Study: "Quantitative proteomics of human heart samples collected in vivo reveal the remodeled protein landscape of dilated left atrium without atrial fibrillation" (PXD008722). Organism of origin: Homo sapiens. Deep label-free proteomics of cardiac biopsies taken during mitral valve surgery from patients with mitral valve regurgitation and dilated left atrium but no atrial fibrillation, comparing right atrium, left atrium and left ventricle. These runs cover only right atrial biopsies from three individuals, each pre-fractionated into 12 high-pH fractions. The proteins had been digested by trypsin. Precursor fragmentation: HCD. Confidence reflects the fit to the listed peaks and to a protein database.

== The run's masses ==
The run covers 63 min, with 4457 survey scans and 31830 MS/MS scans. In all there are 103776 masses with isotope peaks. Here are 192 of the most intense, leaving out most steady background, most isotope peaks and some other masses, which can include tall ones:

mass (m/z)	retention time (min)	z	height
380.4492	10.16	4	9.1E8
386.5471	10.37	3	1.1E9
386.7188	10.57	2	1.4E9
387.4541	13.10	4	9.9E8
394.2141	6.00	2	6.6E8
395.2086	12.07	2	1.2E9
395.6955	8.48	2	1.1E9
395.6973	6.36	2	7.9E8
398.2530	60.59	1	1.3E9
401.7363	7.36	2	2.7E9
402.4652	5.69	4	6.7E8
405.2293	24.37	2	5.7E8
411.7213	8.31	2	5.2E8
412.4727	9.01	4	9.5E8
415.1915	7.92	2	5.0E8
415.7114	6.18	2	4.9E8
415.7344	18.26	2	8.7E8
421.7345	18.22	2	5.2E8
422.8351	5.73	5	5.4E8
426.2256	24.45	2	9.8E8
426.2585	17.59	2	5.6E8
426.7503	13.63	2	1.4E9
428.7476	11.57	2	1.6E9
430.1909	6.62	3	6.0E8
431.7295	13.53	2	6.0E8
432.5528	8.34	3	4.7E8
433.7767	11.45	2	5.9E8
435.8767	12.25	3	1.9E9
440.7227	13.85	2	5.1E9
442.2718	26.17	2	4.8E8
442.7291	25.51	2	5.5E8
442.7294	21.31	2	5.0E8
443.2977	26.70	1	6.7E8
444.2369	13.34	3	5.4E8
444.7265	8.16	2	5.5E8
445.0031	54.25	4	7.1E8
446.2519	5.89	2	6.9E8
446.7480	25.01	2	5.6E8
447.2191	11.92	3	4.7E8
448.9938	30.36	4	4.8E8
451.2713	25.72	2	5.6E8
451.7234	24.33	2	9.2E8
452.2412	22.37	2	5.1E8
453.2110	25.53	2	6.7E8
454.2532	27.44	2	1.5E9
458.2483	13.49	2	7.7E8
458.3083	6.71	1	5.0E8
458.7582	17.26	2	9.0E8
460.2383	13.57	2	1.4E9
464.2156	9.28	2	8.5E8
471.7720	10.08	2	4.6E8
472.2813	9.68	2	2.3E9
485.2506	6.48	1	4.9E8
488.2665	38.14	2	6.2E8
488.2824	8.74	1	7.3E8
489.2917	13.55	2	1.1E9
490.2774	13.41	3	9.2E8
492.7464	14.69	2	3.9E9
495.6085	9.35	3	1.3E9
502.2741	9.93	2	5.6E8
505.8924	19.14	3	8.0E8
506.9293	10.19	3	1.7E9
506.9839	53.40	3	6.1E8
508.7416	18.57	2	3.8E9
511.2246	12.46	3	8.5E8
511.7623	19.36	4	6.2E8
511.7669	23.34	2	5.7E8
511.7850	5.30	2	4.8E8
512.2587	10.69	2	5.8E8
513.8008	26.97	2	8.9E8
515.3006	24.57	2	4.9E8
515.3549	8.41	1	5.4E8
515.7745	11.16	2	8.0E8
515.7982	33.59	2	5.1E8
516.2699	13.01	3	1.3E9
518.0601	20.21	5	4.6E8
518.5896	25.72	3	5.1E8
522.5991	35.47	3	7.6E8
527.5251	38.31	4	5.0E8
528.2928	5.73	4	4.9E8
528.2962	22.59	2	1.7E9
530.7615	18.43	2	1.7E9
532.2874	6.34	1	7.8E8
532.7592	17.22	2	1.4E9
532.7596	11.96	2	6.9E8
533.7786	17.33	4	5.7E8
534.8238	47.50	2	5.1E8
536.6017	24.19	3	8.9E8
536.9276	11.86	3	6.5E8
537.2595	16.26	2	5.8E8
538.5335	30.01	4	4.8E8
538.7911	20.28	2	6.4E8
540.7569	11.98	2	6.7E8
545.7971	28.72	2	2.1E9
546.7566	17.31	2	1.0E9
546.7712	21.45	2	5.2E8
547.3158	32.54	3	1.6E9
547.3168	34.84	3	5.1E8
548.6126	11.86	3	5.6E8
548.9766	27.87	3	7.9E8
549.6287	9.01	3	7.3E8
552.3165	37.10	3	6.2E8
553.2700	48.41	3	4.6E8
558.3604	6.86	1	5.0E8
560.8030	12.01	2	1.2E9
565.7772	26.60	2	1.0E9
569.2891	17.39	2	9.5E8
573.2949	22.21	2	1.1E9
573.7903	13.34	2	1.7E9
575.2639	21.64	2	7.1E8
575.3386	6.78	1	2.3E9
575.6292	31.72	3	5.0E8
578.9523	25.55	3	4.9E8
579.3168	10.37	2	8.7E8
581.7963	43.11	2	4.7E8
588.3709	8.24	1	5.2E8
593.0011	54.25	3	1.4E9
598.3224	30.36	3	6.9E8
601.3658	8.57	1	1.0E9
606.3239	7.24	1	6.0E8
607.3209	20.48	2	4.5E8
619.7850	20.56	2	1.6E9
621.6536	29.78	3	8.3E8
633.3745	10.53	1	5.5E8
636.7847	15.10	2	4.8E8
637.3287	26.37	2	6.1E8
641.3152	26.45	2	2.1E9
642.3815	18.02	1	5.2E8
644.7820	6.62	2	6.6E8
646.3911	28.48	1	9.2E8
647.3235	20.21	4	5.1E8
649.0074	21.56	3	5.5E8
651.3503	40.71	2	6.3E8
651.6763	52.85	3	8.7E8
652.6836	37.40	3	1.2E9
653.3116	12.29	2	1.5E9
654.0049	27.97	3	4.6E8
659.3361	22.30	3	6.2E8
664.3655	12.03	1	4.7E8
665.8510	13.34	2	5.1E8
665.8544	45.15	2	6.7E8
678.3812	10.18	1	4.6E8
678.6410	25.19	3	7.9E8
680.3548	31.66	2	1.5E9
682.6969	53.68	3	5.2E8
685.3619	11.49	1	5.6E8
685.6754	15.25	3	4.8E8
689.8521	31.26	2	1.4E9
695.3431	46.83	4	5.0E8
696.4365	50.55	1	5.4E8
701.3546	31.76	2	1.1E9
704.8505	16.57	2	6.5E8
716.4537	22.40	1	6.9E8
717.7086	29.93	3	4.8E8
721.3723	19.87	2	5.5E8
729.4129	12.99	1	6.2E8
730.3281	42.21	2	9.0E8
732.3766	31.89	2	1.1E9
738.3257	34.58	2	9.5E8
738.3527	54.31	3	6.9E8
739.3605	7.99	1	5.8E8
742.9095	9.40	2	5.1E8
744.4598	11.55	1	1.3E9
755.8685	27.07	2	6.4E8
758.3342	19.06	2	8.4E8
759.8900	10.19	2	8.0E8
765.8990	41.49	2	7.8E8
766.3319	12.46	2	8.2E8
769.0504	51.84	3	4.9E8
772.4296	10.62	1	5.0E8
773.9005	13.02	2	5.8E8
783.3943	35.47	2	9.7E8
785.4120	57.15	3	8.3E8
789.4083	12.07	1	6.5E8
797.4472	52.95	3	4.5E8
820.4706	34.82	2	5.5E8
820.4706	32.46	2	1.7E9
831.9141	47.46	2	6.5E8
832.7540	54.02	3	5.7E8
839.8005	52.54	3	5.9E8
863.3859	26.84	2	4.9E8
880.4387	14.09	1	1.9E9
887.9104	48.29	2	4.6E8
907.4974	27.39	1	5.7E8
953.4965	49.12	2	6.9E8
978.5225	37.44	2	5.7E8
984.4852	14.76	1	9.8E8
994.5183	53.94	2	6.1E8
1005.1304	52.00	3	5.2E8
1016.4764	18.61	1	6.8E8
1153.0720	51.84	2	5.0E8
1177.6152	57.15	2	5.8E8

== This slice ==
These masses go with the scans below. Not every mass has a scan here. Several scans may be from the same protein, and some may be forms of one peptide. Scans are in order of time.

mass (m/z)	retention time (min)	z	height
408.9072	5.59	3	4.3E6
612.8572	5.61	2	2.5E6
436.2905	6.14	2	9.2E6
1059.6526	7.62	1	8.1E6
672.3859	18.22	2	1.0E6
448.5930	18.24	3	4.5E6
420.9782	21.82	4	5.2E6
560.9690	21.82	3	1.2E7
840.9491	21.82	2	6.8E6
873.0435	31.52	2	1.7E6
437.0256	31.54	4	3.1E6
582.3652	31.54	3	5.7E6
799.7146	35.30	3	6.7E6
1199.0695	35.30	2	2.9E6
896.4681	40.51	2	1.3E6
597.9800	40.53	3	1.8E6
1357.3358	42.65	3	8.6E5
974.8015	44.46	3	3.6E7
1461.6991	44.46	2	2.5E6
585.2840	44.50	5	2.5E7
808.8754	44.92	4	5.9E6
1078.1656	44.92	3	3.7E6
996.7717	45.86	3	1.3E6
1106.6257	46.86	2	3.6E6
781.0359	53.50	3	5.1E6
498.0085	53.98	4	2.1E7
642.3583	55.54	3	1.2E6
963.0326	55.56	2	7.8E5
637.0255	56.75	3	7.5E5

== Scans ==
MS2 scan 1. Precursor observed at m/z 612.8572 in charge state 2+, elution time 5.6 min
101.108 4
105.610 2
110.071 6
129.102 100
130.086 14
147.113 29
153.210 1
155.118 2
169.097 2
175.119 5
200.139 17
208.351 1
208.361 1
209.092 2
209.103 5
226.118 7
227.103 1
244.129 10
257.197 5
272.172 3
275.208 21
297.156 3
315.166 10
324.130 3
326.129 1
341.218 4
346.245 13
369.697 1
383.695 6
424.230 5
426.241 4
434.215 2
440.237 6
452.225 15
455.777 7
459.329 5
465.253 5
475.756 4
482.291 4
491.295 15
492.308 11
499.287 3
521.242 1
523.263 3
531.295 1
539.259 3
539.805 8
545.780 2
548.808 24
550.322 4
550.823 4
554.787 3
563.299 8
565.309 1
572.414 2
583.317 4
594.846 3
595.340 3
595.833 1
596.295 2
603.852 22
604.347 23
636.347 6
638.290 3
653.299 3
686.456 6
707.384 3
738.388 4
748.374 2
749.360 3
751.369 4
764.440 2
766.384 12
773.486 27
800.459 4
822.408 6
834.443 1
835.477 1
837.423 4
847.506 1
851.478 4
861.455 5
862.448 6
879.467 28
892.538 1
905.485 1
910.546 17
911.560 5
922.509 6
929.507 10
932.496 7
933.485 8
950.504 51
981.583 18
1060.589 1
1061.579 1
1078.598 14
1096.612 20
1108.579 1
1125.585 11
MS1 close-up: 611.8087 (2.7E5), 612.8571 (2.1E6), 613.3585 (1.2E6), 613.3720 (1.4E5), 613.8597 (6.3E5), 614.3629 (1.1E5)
What each peak is: y1-18 (129.102); b9 (950.504); y1 (147.113); b8 (879.467); y7 (773.486); y10^2 (548.808); precursor-17^2 (604.347); precursor-18^2 (603.852); y2 (275.208); y10 (1096.612); y9 (981.583); int AK (200.139); y8 (910.546); y9^2 (491.295); b4 (452.225); b10 (1078.598); y1-17 (130.086); y3 (346.245); b7 (766.384); b3 (315.166); b2 (244.129); b9-17 (933.485); b10^2 (539.805); y8^2 (455.777); b2-18 (226.118); b9-18 (932.496); imm(H) (110.071); b8-17 (862.448); a9 (922.509); y6 (686.456); b7^2 (383.695); b8^2 (440.237); y2-18 (257.197); int AH (209.103); a4 (424.230); y4 (459.329); b8-18 (861.455); a1 (101.108); a7 (738.388); a8 (851.478); int NLL (341.218); y9-18^2 (482.291); b9^2 (475.756); b6 (653.299); b7-17 (749.360); b5 (539.259); int DAH (324.130); b3-18 (297.156); y5 (572.414); b4-18 (434.215); b7-18 (748.374); b5-18 (521.242); b10-17^2 (531.295); b10-17 (1061.579); b2-17 (227.103); y8-18 (892.538); b10-18 (1060.589)
Candidate: KDAHSNLLAKK, very strong
Protein: Protein NipSnap homolog 2 (NIPSNAP2, O75323)

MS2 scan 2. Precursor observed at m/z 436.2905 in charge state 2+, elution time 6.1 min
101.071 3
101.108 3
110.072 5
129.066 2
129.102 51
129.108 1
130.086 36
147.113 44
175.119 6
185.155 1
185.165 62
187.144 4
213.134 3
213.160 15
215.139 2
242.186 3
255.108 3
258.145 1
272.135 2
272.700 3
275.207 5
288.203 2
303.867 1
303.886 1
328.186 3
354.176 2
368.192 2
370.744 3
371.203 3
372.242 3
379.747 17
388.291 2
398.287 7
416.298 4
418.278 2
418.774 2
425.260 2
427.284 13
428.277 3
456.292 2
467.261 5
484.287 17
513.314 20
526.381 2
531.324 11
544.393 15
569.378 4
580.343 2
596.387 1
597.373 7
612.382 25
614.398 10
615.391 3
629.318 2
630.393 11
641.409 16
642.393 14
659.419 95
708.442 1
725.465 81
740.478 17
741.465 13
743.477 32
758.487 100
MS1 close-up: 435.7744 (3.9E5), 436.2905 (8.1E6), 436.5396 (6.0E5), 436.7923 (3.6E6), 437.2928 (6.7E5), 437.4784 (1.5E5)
What each peak is: y6 (758.487); y5 (659.419); b6 (725.465); a2 (185.165); y1-18 (129.102); y1 (147.113); y1-17 (130.086); int DRLK (513.314); y6-18 (740.478); y6^2 (379.747); b4 (484.287); y5-18 (641.409); y4 (544.393); b2 (213.160); y5-17 (642.393); precursor-18^2 (427.284); y6-17 (741.465); int RLK (398.287); b5 (597.373); y2 (275.207); b4-17 (467.261); a5 (569.378); y6-18^2 (370.744); y4^2 (272.700); imm(K) (101.108); int VDR (371.203); b3 (328.186); int LK (242.186); int DR (272.135); a4 (456.292); y4-18 (526.381); b5-17 (580.343); y3 (388.291); b6-17 (708.442)
Candidate: IVDRLKK, very strong
Protein: Trifunctional enzyme subunit alpha, mitochondrial (HADHA, P40939)

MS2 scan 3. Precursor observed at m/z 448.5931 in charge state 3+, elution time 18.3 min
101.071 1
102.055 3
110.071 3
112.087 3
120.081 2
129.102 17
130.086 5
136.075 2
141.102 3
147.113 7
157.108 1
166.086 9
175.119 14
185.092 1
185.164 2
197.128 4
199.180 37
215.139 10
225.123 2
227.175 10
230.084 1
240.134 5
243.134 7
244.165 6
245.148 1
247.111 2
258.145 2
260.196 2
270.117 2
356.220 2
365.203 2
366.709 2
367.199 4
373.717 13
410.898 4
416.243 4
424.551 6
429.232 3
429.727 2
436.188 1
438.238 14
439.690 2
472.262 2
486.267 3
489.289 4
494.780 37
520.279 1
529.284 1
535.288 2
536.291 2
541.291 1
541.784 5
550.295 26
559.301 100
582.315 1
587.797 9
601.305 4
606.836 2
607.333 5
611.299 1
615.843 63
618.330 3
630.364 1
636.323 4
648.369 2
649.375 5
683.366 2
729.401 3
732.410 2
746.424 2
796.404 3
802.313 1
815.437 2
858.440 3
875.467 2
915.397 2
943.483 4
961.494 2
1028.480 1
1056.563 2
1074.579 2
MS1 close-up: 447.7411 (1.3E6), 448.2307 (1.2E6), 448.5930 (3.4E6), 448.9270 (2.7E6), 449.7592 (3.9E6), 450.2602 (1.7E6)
What each peak is: y9^2 (559.301); y10^2 (615.843); a2 (199.180); y8^2 (494.780); y9-18^2 (550.295); y1 (175.119); y7^2 (438.238); y6^2 (373.717); int LE-28 (215.139); b2 (227.175); int LE (243.134); y10-17^2 (607.333); int EK-18 (240.134); y5-17 (601.305); y10^3 (410.898); y4 (489.289); y7-17 (858.440); imm(E) (102.055); y8-17^2 (486.267); y6-17 (729.401); y5 (618.330); imm(R-17) (112.087); y7-18^2 (429.232); y10-18^2 (606.836); b3 (356.220); y7 (875.467); y4-17 (472.262); y6 (746.424); int EK (258.145); y7-17^2 (429.727); int LE-18 (225.123); y6-17^2 (365.203); y1-18 (157.108); y4^2 (245.148)
Candidate: LLEIEKEASRR, very strong
Protein: Serine/threonine/tyrosine-interacting-like protein 2 (STYXL2, Q5VZP5)

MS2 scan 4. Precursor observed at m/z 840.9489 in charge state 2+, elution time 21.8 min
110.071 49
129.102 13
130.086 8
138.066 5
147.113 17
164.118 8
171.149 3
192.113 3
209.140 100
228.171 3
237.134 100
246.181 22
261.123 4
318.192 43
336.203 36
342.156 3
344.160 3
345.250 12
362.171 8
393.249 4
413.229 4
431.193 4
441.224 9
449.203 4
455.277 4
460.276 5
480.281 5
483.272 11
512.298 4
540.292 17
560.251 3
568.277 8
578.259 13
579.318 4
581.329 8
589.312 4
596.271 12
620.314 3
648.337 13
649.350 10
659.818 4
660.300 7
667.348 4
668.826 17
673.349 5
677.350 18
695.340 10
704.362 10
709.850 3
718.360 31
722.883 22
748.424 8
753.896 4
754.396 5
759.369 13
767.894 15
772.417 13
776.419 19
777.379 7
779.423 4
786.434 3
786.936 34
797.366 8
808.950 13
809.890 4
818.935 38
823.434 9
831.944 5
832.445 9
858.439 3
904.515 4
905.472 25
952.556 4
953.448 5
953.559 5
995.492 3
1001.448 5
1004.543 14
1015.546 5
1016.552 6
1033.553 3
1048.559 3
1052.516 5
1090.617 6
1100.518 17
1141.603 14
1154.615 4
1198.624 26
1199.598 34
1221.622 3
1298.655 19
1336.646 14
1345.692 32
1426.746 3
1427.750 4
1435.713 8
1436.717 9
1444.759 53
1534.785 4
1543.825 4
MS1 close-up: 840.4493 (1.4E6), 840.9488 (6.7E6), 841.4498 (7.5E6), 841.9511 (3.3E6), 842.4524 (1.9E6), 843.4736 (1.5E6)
What each peak is: a2 (209.140); b2 (237.134); y13 (1444.759); imm(H) (110.071); b3-18 (318.192); b3 (336.203); y12 (1345.692); b13^2 (718.360); y11 (1198.624); y8 (905.472); y2 (246.181); y13^2 (722.883); b7 (776.419); b6 (677.350); y1 (147.113); b5 (540.292); b12^2 (668.826); b14^2 (767.894); y9 (1004.543); b12 (1336.646); y10 (1141.603); y7-18 (759.369); y1-18 (129.102); y6 (648.337); y14^2 (772.417); y3 (345.250); b4 (483.272); b13 isotope (1436.717); int VFGH (441.224); precursor-18^2 isotope (832.445); b13 (1435.713); a7 (748.424); y1-17 (130.086); y7 (777.379); b9-18 isotope (1016.552); precursor-18^2 (831.944); y12^2 (673.349); y4 (460.276); b9-18 (1015.546); a5 (512.298); b8 (904.515); a4 (455.277); y14 (1543.825); b12-18^2 (659.818); b14 (1534.785); y13-18 isotope (1427.750); y2-18 (228.171); y13-18 (1426.746); b9 (1033.553); b11 (1221.622); b13-17^2 (709.850); int FGH (342.156)
Candidate: HVVFGHVKEGMDVVK, very strong
Protein: Peptidyl-prolyl cis-trans isomerase F, mitochondrial (PPIF, P30405)

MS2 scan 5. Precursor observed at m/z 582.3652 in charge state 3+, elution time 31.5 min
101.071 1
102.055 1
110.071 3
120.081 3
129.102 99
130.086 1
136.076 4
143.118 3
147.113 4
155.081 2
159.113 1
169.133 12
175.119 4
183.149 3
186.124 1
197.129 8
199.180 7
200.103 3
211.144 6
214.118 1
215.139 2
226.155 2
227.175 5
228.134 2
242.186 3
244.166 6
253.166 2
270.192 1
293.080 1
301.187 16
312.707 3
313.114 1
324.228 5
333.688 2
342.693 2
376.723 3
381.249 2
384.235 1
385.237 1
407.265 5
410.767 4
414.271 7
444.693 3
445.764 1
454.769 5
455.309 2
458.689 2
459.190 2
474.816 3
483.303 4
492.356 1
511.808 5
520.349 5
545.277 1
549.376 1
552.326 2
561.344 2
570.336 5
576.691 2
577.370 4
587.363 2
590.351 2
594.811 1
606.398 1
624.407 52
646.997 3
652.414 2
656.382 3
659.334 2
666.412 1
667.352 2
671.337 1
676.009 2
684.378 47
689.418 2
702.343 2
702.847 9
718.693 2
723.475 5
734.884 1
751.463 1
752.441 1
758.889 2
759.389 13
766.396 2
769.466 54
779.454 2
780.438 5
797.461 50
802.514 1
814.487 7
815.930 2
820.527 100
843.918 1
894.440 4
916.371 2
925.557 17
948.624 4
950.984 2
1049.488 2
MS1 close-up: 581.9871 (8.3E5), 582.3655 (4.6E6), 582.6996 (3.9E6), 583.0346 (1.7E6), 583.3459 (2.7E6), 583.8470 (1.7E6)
What each peak is: y8 (820.527); y1-18 (129.102); a7 (769.466); y6 (624.407); b7 (797.461); b6 (684.378); b8 (925.557); y3 (301.187); int PV-28 (169.133); int PV (197.129); int LI-28 (199.180); y4 (414.271); int PL (211.144); y2 (244.166); int PLI (324.228); b7-17 (780.438); b5 (570.336); y7 (723.475); int PVPLI (520.349); b9^2 (511.808); b8-17^2 (454.769); int LI (227.175); int PVPL (407.265); int PVPLIG (577.370); y9 (948.624); y8^2 (410.767); b4 (483.303); y1 (147.113); int LK (242.186); int PL-28 (183.149); a6 (656.382); y9^2 (474.816); y6^2 (312.707); b5-18 (552.326); b6-17 (667.352); b2-17 (253.166); b6-18^2 (333.688); int PLIG (381.249); precursor-17^3 (576.691); b10^2 (561.344); a4 (455.309); y2-18 (226.155); b7-18 (779.454); int GP (155.081); b6^2 (342.693); int NL (228.134); b2 (270.192); b14^2 (751.463); y1-17 (130.086); b12^2 (666.412); int NV (214.118); b3 (384.235); int NV-28 (186.124)
Candidate: LRNVSNLKPVPLIGPK, very strong
Protein: Saccharopine dehydrogenase-like oxidoreductase (SCCPDH, Q8NBX0)

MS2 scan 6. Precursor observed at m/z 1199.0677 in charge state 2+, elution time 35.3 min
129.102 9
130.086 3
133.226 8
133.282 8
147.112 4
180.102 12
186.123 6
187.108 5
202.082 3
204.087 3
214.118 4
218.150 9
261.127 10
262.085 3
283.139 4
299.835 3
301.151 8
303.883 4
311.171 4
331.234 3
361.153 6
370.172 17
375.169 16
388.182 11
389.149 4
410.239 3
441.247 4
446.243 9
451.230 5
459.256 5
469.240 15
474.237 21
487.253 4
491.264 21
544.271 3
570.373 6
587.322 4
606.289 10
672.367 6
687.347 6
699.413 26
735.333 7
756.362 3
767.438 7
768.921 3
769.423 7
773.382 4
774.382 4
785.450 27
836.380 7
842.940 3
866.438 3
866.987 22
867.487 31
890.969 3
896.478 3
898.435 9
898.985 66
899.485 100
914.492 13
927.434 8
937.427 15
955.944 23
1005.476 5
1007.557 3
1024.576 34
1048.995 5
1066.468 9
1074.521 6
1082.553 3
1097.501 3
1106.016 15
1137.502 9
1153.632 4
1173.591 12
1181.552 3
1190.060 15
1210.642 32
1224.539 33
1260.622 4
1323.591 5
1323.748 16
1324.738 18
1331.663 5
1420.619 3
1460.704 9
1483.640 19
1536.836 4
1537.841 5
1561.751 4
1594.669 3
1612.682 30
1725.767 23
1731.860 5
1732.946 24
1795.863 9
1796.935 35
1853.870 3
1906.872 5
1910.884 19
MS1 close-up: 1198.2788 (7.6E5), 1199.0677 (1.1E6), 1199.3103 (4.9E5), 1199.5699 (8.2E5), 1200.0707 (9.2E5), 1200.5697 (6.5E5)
What each peak is: y11 (1224.539); y14 (1612.682); b8 (785.450); y15 (1725.767); y17^2 (955.944); y4 (491.264); y4-17 (474.237); y17 (1910.884); y13 (1483.640); b4-18 (370.172); b5-18 (469.240); precursor-18^2 (1190.060); y20^2 (1106.016); y8 (937.427); b9 (914.492); b11 (1173.591); b4 (388.182); y5 (606.289); y9 (1066.468); y10 (1137.502); y2 (218.150); y1-18 (129.102); b14 (1460.704); y16^2 (927.434); b3 (301.151); y7 (836.380); y6 (735.333); b8-18 (767.438); b7 (672.367); int GK (186.123); b10 (1074.521); a5 (459.256); b18 (1906.872); y18^2 (1005.476); b13 (1331.663); b2 (187.108); y19^2 (1048.995); b5 (487.253); y1 (147.112); b15 (1561.751); b3-18 (283.139); b12 (1260.622); int VN (214.118); int EC(cam)V (389.149); b9-18 (896.478); y3 (331.234); y14-18 (1594.669); y16 (1853.870); y20-17^2 (1097.501); b6 (544.271); int NS (202.082); y1-17 (130.086)
Candidate: SVNSVGKIEC(cam)VSAETTEDC(cam)IAK, very strong
Protein: Serotransferrin (TF, P02787)

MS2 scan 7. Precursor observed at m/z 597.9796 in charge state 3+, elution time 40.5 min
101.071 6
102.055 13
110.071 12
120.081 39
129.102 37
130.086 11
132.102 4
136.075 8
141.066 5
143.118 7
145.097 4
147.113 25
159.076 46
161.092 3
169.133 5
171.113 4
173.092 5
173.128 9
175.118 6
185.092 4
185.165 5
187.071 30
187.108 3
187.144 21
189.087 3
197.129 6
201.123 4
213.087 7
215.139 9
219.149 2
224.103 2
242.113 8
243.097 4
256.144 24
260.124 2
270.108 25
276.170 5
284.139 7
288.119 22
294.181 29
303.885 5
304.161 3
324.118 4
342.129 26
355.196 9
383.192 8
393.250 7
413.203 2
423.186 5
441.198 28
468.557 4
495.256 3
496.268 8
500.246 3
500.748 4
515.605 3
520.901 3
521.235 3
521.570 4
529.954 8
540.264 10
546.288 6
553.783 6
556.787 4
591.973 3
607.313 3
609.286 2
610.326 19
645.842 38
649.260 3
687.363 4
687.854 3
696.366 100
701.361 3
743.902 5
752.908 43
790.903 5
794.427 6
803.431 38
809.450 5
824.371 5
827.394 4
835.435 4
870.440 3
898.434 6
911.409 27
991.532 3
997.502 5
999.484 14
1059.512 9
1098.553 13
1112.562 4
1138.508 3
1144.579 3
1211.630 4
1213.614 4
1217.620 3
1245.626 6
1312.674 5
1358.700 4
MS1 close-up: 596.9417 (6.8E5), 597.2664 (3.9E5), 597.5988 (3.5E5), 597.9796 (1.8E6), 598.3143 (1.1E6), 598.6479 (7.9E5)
What each peak is: y12^2 (696.366); a2 (159.076); y13^2 (752.908); imm(F) (120.081); y11^2 (645.842); y14^2 (803.431); y1-18 (129.102); b2 (187.071); y2 (294.181); y1 (147.113); b3-18 (270.108); b3 (288.119); int TL-28 (187.144); y10^2 (610.326); y1-17 (130.086); int TL (215.139); y8^2 (496.268); b4-18 (383.192); y3 (393.250); imm(Q) (101.071); y14-18^2 (794.427); y3^2 (197.129); y9^2 (553.783); int AT (173.092); b10-17 (997.502); y2-18 (276.170); y13-18^2 (743.902); int AT-28 (145.097); y12-18^2 (687.363); y7 (835.435); y12-17^2 (687.854); precursor-18^3 (591.973); y8 (991.532); a3 (260.124)
Candidate: DATLTALDRGQQ(deam)QVFK, weak / DATLTALDRGQQQ(deam)VFK, very weak / DATLTALDRGQ(deam)QQVFK, very weak
Protein: Trifunctional enzyme subunit alpha, mitochondrial (HADHA, P40939)

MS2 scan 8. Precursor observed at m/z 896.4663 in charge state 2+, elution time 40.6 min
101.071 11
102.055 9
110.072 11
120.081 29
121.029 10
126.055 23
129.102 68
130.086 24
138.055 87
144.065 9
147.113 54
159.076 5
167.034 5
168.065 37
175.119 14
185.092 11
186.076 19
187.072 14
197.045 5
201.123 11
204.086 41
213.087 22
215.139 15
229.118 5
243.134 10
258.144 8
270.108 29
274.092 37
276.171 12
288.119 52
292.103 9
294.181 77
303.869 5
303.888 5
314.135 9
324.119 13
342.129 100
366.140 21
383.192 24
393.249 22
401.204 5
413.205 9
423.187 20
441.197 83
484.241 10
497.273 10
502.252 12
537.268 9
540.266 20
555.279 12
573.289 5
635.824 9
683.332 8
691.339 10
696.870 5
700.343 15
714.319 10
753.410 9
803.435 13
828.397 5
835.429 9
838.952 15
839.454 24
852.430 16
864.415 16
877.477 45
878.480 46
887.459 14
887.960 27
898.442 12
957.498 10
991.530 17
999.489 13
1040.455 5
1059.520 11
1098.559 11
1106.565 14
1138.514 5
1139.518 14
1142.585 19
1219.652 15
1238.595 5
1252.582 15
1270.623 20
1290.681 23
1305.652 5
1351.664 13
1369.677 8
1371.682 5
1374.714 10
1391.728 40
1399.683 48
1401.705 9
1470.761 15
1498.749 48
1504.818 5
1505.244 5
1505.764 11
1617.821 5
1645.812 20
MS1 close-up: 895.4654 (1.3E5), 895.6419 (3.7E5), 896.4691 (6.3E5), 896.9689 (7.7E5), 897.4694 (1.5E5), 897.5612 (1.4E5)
What each peak is: y2 (294.181); y1-18 (129.102); y1 (147.113); b3 (288.119); b14 (1498.749); b13 (1399.683); y12 (1391.728); b3-18 (270.108); imm(F) (120.081); precursor-17^2 (887.960); b4-18 (383.192); y15^2 isotope (839.454); y1-17 (130.086); y11 (1290.681); y3 (393.249); b15 (1645.812); b11 (1142.585); y8 (991.530); b13^2 (700.343); y10 (1219.652); a14 (1470.761); int TL (215.139); y15^2 (838.952); y9 (1106.565); precursor-18^2 (887.459); b2 (187.072); y14^2 (803.435); b6-18 (555.279); b5 (502.252); y2-18 (276.171); int LD-28 (201.123); imm(Q) (101.071); b9 (957.498); b13-18^2 (691.339); y12-17 (1374.714); b5-18 (484.241); b12^2 (635.824); y7 (835.429); a15 (1617.821); a13 (1371.682); b6 (573.289); a2 (159.076); int LD (229.118); y13 (1504.818); b4 (401.204)
Candidate: DATLTALDRGQQQ(deam)VFK, very strong
Protein: Trifunctional enzyme subunit alpha, mitochondrial (HADHA, P40939)

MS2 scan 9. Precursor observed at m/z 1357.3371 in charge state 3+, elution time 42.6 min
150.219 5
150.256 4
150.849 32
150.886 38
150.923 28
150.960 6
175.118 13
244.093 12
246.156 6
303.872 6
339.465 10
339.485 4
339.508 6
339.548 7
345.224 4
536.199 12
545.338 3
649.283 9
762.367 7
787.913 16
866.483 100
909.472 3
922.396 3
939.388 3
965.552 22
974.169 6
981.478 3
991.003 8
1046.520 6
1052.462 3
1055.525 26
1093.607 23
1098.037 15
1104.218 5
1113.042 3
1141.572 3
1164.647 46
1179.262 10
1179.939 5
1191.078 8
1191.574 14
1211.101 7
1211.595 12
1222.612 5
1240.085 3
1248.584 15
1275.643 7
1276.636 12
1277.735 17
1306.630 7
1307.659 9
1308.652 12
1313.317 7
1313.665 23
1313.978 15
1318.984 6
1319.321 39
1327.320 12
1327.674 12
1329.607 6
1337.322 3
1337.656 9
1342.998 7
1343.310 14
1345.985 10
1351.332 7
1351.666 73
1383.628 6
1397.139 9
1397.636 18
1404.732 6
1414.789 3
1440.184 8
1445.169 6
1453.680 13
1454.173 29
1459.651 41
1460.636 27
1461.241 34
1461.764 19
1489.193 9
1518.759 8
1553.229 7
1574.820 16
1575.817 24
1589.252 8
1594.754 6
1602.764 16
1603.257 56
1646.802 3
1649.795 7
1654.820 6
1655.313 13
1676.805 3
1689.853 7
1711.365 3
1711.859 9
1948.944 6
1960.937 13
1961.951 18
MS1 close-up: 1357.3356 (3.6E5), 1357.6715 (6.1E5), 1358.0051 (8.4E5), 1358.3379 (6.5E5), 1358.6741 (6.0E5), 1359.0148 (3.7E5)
What each peak is: y8 (866.483); precursor-17^3 (1351.666); b26^2 isotope (1603.257); y11 (1164.647); b23^2 isotope (1454.173); y18^2 (1055.525); y14 isotope (1575.817); y10 (1093.607); y9 (965.552); b16 isotope (1961.951); b22^2 isotope (1397.636); y12 (1277.735); y14 (1574.820); y14^2 (787.913); b26^2 (1602.764); b20^2 (1248.584); b19^2 isotope (1191.574); y28^2 isotope (1655.313); y1 (175.118); b23^2 (1453.680); b16 (1960.937); b2 (244.093); b4 (536.199); y21^2 isotope (1211.595); b5 (649.283); b24^2 (1489.193); b22^2 (1397.139); y29^2 isotope (1711.859); b19^2 (1191.078); y17^2 (991.003); b25^2 (1553.229); precursor-18^3 (1351.332); y21^2 (1211.101); b6 (762.367); y15 (1689.853); b13 (1649.795); y33^3 (1318.984); y2 (246.156); b23-17^2 (1445.169); y28^2 (1654.820); y18-18^2 (1046.520); y3 (345.224); y5 (545.338); y16^2 (909.472); b20-17^2 (1240.085); y29^2 (1711.365); y13 (1414.789); b7 (922.396); y19^2 (1113.042)
Candidate: DQYELLC(cam)LDNTRKPVDEYKDC(cam)HLAQVPSHTVVAR, very strong
Protein: Serotransferrin (TF, P02787)

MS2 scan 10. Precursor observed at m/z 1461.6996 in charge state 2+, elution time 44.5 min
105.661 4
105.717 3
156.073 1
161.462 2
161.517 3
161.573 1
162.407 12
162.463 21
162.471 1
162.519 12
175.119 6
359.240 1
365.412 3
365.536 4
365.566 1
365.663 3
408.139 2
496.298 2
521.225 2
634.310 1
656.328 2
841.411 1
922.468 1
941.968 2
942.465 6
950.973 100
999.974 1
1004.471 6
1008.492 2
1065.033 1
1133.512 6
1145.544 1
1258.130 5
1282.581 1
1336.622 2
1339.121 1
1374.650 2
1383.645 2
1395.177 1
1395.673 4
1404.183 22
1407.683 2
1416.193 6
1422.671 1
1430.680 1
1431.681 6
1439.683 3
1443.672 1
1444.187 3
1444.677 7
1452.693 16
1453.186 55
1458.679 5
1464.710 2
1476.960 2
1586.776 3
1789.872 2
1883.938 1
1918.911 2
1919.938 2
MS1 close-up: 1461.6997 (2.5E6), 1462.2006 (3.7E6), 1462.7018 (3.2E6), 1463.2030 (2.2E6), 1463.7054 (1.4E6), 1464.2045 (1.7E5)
What each peak is: y16^2 (950.973); precursor-17^2 (1453.186); y23^2 (1404.183); precursor-18^2 (1452.693); y1 (175.119); y9 (1133.512); y16-17^2 (942.465); y8 (1004.471); y21^2 (1258.130); y12 (1458.679); y23-17^2 (1395.673); y13 (1586.776); b11 (1336.622); b15 (1789.872); y4 (496.298); b16 (1918.911); b12 (1464.710); b23^2 (1374.650); b4 (521.225); y5 (656.328); y16-18^2 (941.968); y17^2 (1008.492); b3 (408.139); y23-18^2 (1395.177); y18^2 (1065.033); y17-17^2 (999.974); b22^2 (1339.121); y15^2 (922.468); y16-17 (1883.938); y3 (359.240); b21^2 (1282.581); y7 (841.411); b5 (634.310)
Candidate: DYELLC(cam)LDGTRKPVEEYANC(cam)HLAR, very strong
Protein: Serotransferrin (TF, P02787)

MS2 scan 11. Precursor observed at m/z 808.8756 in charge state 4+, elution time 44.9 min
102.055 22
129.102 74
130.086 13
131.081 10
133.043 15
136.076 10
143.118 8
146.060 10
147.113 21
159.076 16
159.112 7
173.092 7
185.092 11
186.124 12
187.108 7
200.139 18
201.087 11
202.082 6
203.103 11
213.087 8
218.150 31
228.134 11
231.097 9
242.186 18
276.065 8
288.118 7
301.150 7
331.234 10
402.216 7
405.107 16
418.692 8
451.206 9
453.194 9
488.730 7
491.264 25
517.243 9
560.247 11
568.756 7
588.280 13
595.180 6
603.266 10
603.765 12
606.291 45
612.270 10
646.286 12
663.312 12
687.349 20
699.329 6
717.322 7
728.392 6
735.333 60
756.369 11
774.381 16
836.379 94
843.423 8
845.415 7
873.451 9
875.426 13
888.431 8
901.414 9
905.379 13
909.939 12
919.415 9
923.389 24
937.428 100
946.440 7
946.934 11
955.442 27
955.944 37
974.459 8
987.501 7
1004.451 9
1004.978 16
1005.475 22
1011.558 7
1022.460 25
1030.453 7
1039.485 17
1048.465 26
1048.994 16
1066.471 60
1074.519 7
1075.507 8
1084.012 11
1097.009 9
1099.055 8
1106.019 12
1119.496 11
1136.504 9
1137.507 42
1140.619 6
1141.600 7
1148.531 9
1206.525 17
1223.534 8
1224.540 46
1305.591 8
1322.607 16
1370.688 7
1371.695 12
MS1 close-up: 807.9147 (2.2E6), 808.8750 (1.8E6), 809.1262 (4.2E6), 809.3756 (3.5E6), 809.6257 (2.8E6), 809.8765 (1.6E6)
Relative to scan 6, the neutral mass is about 835.35 Da heavier. Shared peaks include that scan's y8, y9, y10, y11, y17^2, y18^2, y19^2 and y20^2. Moved by the same mass: that scan's b2 to 1022.460 (b8 here), b3 to 1136.504 (b9 here), b4 to 1223.534 (b10 here), b5 to 1322.607 (b11 here).
What each peak is: y8 (937.428); y7 (836.379); y1-18 (129.102); y6 (735.333); y9 (1066.471); y11 (1224.540); y5 (606.291); y10 (1137.507); y17^2 (955.944); y2 (218.150); b16^2 (955.442); y9-18 (1048.465); y4 (491.264); b8 (1022.460); b7 (923.389); y18^2 (1005.475); imm(E) (102.055); y1 (147.113); b2 (242.186); y2-18 (200.139); b18-18^2 (1039.485); y19^2 (1048.994); b17^2 (1004.978); int C(cam)DE (405.107); b11 (1322.607); int SA (159.076); imm(C(cam)) (133.043); b15^2 (875.426); y5-18 (588.280); y1-17 (130.086); b7-18 (905.379); y20^2 (1106.019); b10-18^2 isotope (603.765); b5 (646.286); int GK (186.124); b16-17^2 (946.934); int TT (203.103); int TT-18 (185.092); b9-17^2 (560.247); int AE (201.087); b19^2 (1084.012); b10-18^2 (603.266); int SA-28 (131.081); b10^2 (612.270); y3 (331.234); y20-18^2 (1097.009); b8-18 (1004.451); int ET (231.097); b9 (1136.504); y8-18 (919.415); b20^2 (1148.531); b7-18^2 (453.194); b4 (517.243); int ET-18 (213.087); b10 (1223.534); int C(cam)D (276.065); b9^2 (568.756); int SVN (301.150); b16-18^2 (946.440); int SAE (288.118); b3 (402.216); int AE-28 (173.092); y6-18 (717.322); int SV (187.108); int SV-28 (159.112); b18^3 (699.329); int NS (202.082); int C(cam)DEW(kyn) (595.180)
Candidate: LKC(cam)DEW(kyn)SVNSVGKIEC(cam)VSAETTEDC(cam)IAK, strong
Protein: Serotransferrin (TF, P02787)

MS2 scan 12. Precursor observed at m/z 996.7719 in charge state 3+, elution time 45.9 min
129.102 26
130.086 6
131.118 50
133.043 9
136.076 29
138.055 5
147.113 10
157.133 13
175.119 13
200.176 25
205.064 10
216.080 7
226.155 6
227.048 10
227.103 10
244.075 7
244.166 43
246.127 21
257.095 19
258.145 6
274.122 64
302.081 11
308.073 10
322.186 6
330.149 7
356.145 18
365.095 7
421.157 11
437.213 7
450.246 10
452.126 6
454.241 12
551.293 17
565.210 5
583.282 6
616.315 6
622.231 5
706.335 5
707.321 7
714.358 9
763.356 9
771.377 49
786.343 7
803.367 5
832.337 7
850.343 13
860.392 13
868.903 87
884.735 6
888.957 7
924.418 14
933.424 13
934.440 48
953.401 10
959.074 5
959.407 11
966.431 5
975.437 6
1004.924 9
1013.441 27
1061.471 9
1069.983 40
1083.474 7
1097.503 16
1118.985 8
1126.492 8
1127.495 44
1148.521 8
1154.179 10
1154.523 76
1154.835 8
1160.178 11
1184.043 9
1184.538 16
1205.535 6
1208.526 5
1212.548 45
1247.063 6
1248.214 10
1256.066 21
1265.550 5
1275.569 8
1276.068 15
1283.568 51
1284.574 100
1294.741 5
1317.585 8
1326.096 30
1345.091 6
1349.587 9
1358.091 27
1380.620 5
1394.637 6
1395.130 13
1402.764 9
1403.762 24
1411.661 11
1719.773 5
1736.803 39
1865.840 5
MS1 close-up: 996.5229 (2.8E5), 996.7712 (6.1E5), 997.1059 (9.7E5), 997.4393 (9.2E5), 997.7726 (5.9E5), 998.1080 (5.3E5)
What each peak is: y23^2 (1284.574); y15^2 (868.903); y10 (1154.523); b2 (274.122); y11 (1283.568); y7 (771.377); y8 (934.440); y21^2 (1212.548); y19^2 (1127.495); y18^2 (1069.983); y15 (1736.803); y24-64^2 (1326.096); imm(Y) (136.076); y24^2 (1358.091); y17^2 (1013.441); y22^2 (1256.066); a2 (246.127); y5 (551.293); y20^2 isotope (1184.538); y9 (1097.503); y23-17^2 (1276.068); y16-18^2 (924.418); y15-17^2 (860.392); y1 (175.119); y16^2 (933.424); b8 (850.343); int PNNK (454.241); y12 (1411.661); y25^3 isotope (959.407); b3 (421.157); int EP (227.103); int C(cam)M(ox) (308.073); int M(ox)G (205.064); y4 (450.246); y20^2 (1184.043); y6 (714.358); y13^2 (763.356); y18-17^2 (1061.471); imm(C(cam)) (133.043); y24-17^2 (1349.587); y17-17^2 (1004.924); y19-17^2 (1118.985); y23-18^2 (1275.569); b8-18 (832.337); b8-64 (786.343); int C(cam)M(ox)G (365.095); precursor-64^3 (975.437); y22-18^2 (1247.063); y12-17 (1394.637); int PNNKE (583.282); int C(cam)M(ox)GS (452.126); y2 (322.186); int KE (258.145); b5 (565.210); y12^2 (706.335); y11-18 (1265.550); y15-17 (1719.773); y25^3 (959.074); b6 (622.231); y16 (1865.840)
Candidate: LC(cam)M(ox)GSGLN(deam)LC(cam)EPNNKEGYYGYTGAFR, very strong
Protein: Serotransferrin (TF, P02787)

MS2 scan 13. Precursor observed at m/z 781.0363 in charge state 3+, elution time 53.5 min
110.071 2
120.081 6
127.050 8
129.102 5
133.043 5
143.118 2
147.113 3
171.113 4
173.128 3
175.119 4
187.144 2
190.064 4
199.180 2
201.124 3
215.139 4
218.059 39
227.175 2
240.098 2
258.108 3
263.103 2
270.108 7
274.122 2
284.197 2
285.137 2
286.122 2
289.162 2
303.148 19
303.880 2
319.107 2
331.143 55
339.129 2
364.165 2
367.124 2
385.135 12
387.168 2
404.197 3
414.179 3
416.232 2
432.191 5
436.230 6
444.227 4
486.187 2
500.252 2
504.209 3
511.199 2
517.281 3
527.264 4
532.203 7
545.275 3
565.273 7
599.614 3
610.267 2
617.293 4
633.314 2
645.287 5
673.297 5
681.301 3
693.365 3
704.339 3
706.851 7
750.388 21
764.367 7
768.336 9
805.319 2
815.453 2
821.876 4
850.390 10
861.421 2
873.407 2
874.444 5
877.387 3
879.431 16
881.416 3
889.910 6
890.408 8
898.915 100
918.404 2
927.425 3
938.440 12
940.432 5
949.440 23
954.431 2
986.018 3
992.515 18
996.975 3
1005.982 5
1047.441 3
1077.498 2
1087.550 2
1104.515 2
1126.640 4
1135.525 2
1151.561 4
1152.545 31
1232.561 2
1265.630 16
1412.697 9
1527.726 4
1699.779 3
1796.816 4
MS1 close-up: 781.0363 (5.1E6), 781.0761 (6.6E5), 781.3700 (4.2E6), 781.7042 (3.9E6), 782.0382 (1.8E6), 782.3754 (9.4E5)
What each peak is: y15^2 (898.915); b3 (331.143); b2 (218.059); y9 (1152.545); y16^2 (949.440); y6 (750.388); a3 (303.148); y8 (992.515); y7 (879.431); y10 (1265.630); int PGDD (385.135); y14^2 (850.390); y11 (1412.697); y15-17^2 (890.408); y4 (565.273); y11^2 (706.851); int PGDDF (532.203); int PGD (270.108); y12^2 (764.367); imm(F) (120.081); y3 (436.230); y15-18^2 (889.910); y17^2 (1005.982); int PGDDFL (645.287); a1 (133.043); y16-18^2 (940.432); b4 (444.227); b5-18 (527.264); a2 (190.064); y13^2 (821.876); y1 (175.119); y15 (1796.816); int LT (215.139); y12 (1527.726); int GI (171.113); y14 (1699.779); y5 (693.365); a5 (517.281); b5 (545.275); y17-18^2 (996.975); int LT-28 (187.144); int GI-28 (143.118); int IL (227.175); y9-17 (1135.525); y2 (289.162); int GIL (284.197); int IL-28 (199.180); y10^2 (633.314); a4 (416.232); int DF (263.103); int LC(cam) (274.122); y7-18 (861.421)
Candidate: C(cam)GILTPGDDFLC(cam)LEGKEFNR, very strong
Protein: Plasma membrane calcium-transporting ATPase 4 (ATP2B4, P23634)

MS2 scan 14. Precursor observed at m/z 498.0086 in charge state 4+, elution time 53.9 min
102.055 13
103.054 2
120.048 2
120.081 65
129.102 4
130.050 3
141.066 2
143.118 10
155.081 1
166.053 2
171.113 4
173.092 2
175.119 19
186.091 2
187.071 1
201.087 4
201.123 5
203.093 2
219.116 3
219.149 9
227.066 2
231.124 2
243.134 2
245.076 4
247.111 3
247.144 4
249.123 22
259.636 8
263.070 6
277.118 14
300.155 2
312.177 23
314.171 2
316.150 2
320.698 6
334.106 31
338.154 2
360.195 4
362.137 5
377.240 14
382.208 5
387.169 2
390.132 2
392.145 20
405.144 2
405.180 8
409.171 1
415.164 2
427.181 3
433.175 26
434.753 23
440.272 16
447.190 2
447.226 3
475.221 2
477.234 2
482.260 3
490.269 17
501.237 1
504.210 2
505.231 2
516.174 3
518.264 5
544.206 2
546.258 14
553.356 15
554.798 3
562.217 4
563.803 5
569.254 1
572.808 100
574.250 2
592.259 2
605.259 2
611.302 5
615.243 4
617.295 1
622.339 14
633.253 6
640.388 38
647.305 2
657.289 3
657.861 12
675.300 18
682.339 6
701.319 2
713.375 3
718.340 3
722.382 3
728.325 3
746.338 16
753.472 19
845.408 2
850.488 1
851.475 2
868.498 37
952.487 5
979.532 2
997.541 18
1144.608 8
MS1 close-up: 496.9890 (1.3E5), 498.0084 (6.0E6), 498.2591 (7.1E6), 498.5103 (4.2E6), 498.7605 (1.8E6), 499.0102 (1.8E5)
What each peak is: y9^2 (572.808); imm(F) (120.081); y5 (640.388); y7 (868.498); b3 (334.106); b4 (433.175); y7^2 (434.753); y2 (312.177); int FE-28 (249.123); int FED (392.145); y1 (175.119); y6 (753.472); b6 (675.300); y8 (997.541); y8-18^2 (490.269); b7 (746.338); y3 (440.272); y4 (553.356); y10^2 (622.339); int FE (277.118); y6^2 (377.240); b5 (546.258); imm(E) (102.055); y11^2 (657.861); int AV-28 (143.118); int VF-28 (219.149); y9 (1144.608); a4 (405.180); b7-64 (682.339); int DM(ox) (263.070); y5^2 (320.698); b6-64 (611.302); int DM(ox)V (362.137); y9^3 (382.208); a5 (518.264); int LS (201.123); y9-18^2 (563.803); int VF (247.144); int ED (245.076); int AV (171.113); int EA (201.087); int M(ox)VI (360.195); int M(ox)V (247.111); b7-18 (728.325); b5-64 (482.260); a7 (718.340); y12^2 (722.382); int M(ox)V-28 (219.116); y12-18^2 (713.375); int EAVF (447.226); b6-18 (657.289); y7-17 (851.475); int FEDL (505.231); y8-18 (979.532); int IEA (314.171); b4-18 (415.164); a6 (647.305); int IE (243.134); int DM(ox)VI (475.221); int EA-28 (173.092); int DLS (316.150); int EAV (300.155); b8 (845.408); int ED-18 (227.066); y7-18 (850.488); b2 (187.071)
Candidate: ADM(ox)VIEAVFEDLSLKHR, very strong
Protein: Trifunctional enzyme subunit alpha, mitochondrial (HADHA, P40939)

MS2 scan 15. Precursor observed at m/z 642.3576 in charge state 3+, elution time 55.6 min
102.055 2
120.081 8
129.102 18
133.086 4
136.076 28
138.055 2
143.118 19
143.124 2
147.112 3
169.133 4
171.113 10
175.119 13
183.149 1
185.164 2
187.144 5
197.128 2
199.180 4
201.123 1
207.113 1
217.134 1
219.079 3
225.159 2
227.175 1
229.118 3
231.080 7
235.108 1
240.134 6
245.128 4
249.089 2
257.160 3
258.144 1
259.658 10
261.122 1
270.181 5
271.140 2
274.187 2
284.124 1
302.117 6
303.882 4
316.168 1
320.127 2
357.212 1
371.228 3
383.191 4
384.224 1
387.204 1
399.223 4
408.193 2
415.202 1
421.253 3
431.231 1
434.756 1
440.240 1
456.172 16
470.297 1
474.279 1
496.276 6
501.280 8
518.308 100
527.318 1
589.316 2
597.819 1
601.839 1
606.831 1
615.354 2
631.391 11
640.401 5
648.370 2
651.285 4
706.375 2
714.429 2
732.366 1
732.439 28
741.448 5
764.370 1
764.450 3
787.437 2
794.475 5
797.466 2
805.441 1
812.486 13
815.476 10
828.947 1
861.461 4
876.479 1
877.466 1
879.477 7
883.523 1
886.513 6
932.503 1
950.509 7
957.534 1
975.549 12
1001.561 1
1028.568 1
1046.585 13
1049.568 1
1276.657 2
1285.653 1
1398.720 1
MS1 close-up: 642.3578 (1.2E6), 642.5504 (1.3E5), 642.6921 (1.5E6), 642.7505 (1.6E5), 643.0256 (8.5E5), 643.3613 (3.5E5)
What each peak is: y4 (518.308); y6 (732.439); imm(Y) (136.076); a2 (143.118); y1 (175.119); b8 (812.486); b10 (1046.585); b9 (975.549); y5 (631.391); y7-64 (815.476); y4^2 (259.658); b2 (171.113); imm(F) (120.081); y4-17 (501.280); y8 (950.509); y7 (879.477); int M(ox)T-18 (231.080); int EK-18 (240.134); y8-64 (886.513); int AM(ox)T-18 (302.117); b3 (270.181); b8-18 (794.475); b6 (640.401); b7 (741.448); b4 (399.223); int PF (245.128); y7-18 (861.461); y3 (421.253); y2-17 (257.160); int AM(ox) (219.079); int VE (229.118); b7^2 (371.228); imm(E) (102.055); int AM(ox)T (320.127); y2 (274.187); y6-18 (714.429); int M(ox)T (249.089); b12-18 (1276.657); y7-18^2 (431.231); int EK (258.144); b10-18 (1028.568); int PF-28 (217.134); b9-18 (957.534); y11 (1285.653); b5 (527.318); int VE-28 (201.123); int AY (235.108); int LVEK (470.297); int VEK (357.212); int AY-28 (207.113); y7^2 (440.240); y8-18 (932.503)
Candidate: GLVEKLTAYAM(ox)TIPFVR, very strong
Protein: Trifunctional enzyme subunit alpha, mitochondrial (HADHA, P40939)

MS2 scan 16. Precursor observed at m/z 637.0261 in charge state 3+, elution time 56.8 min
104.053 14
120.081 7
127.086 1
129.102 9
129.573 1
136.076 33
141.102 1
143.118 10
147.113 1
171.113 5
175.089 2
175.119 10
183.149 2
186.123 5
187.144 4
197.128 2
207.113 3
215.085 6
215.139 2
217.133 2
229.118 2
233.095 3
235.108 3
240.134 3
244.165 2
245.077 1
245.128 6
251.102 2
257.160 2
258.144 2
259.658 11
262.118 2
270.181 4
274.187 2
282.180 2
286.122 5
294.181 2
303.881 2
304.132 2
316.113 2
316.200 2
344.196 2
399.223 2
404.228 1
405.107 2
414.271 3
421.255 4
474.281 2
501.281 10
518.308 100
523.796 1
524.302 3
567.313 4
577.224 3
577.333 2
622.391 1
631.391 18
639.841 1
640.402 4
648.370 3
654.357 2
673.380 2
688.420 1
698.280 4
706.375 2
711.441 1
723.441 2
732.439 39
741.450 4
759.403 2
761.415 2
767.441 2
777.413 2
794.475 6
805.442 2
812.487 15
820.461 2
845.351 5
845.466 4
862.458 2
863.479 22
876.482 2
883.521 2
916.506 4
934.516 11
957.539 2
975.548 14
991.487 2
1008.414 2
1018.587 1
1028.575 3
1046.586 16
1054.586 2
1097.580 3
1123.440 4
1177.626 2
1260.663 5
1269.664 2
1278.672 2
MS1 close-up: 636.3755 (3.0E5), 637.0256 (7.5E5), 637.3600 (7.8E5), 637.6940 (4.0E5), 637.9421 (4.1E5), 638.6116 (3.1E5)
Compared with scan 15, the neutral mass is about 15.99 Da lighter. Recurring here: scan 15's b10, y1, y2, y3, y4, y4^2, y5 and y6. Shifted by that mass: scan 15's y7 to 863.479, y8 to 934.516, y11 to 1269.664.
What each peak is: y4 (518.308); y6 (732.439); imm(Y) (136.076); y7 (863.479); y5 (631.391); b10 (1046.586); b8 (812.487); imm(M) (104.053); b9 (975.548); y4^2 (259.658); y8 (934.516); y1 (175.119); a2 (143.118); y4-17 (501.281); imm(F) (120.081); b8-18 (794.475); int MT-18 (215.085); int PF (245.128); b2 (171.113); b12-18 (1260.663); int AMT-18 (286.122); b6 (640.402); b3 (270.181); y3 (421.255); int LT-28 (187.144); b7 (741.450); y8-18 (916.506); y7-18 (845.466); int MT (233.095); int AY-28 (207.113); int AY (235.108); int EK-18 (240.134); int KLTA (414.271); y9 (1097.580); b10-18 (1028.575); int PF-28 (217.133); b9-18 (957.539); y11 (1269.664); y2-17 (257.160); int PFV (344.196); b11 (1177.626); int EK (258.144); int AMT (304.132); b4 (399.223); int LT-18 (197.128); y2 (274.187); int VE (229.118); int LT (215.139); b7-18 (723.441); b12 (1278.672); y5^2 (316.200); a10 (1018.587); b12^2 (639.841); b6-18 (622.391); b10^2 (523.796); y3-17 (404.228)
Candidate: GLVEKLTAYAMTIPFVR, very strong
Protein: Trifunctional enzyme subunit alpha, mitochondrial (HADHA, P40939)

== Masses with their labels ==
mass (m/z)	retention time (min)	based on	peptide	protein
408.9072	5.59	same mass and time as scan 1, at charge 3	KDAHSNLLAKK	NIPSNAP2
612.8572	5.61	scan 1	KDAHSNLLAKK	NIPSNAP2
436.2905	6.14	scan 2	IVDRLKK	HADHA
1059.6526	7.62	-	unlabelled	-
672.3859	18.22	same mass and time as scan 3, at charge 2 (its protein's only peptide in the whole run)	LLEIEKEASRR	STYXL2 (rests on one peptide)
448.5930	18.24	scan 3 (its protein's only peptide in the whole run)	LLEIEKEASRR	STYXL2 (rests on one peptide)
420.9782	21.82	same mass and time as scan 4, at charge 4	HVVFGHVKEGMDVVK	PPIF
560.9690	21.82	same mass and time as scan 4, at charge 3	HVVFGHVKEGMDVVK	PPIF
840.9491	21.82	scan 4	HVVFGHVKEGMDVVK	PPIF
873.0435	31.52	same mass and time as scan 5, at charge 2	LRNVSNLKPVPLIGPK	SCCPDH
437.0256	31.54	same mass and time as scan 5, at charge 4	LRNVSNLKPVPLIGPK	SCCPDH
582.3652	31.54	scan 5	LRNVSNLKPVPLIGPK	SCCPDH
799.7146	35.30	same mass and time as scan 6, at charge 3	SVNSVGKIEC(cam)VSAETTEDC(cam)IAK	TF
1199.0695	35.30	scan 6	SVNSVGKIEC(cam)VSAETTEDC(cam)IAK	TF
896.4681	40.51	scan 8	DATLTALDRGQQQ(deam)VFK	HADHA
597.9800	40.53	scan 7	DATLTALDRGQQ(deam)QVFK (site uncertain)	HADHA
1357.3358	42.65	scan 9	DQYELLC(cam)LDNTRKPVDEYKDC(cam)HLAQVPSHTVVAR	TF
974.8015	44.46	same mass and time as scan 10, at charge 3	DYELLC(cam)LDGTRKPVEEYANC(cam)HLAR	TF
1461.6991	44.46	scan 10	DYELLC(cam)LDGTRKPVEEYANC(cam)HLAR	TF
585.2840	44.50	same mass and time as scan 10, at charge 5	DYELLC(cam)LDGTRKPVEEYANC(cam)HLAR	TF
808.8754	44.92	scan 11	LKC(cam)DEW(kyn)SVNSVGKIEC(cam)VSAETTEDC(cam)IAK	TF
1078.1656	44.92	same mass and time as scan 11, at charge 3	LKC(cam)DEW(kyn)SVNSVGKIEC(cam)VSAETTEDC(cam)IAK	TF
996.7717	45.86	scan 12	LC(cam)M(ox)GSGLN(deam)LC(cam)EPNNKEGYYGYTGAFR	TF
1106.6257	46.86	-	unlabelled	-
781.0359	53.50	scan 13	C(cam)GILTPGDDFLC(cam)LEGKEFNR	ATP2B4
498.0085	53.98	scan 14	ADM(ox)VIEAVFEDLSLKHR	HADHA
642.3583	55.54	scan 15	GLVEKLTAYAM(ox)TIPFVR	HADHA
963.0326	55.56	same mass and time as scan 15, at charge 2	GLVEKLTAYAM(ox)TIPFVR	HADHA
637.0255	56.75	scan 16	GLVEKLTAYAMTIPFVR	HADHA

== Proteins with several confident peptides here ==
- Scans 2, 7, 8, 14, 15 and 16: 4 peptides of Trifunctional enzyme subunit alpha, mitochondrial (HADHA, P40939). These scans cover residues 263-279, 391-406, 441-457 and 729-735 of its 763 residues.
- Scans 6, 9, 10, 11 and 12: 5 peptides of Serotransferrin (TF, P02787). These scans cover residues 240-273, 372-399, 516-541 and 577-600 of its 698 residues.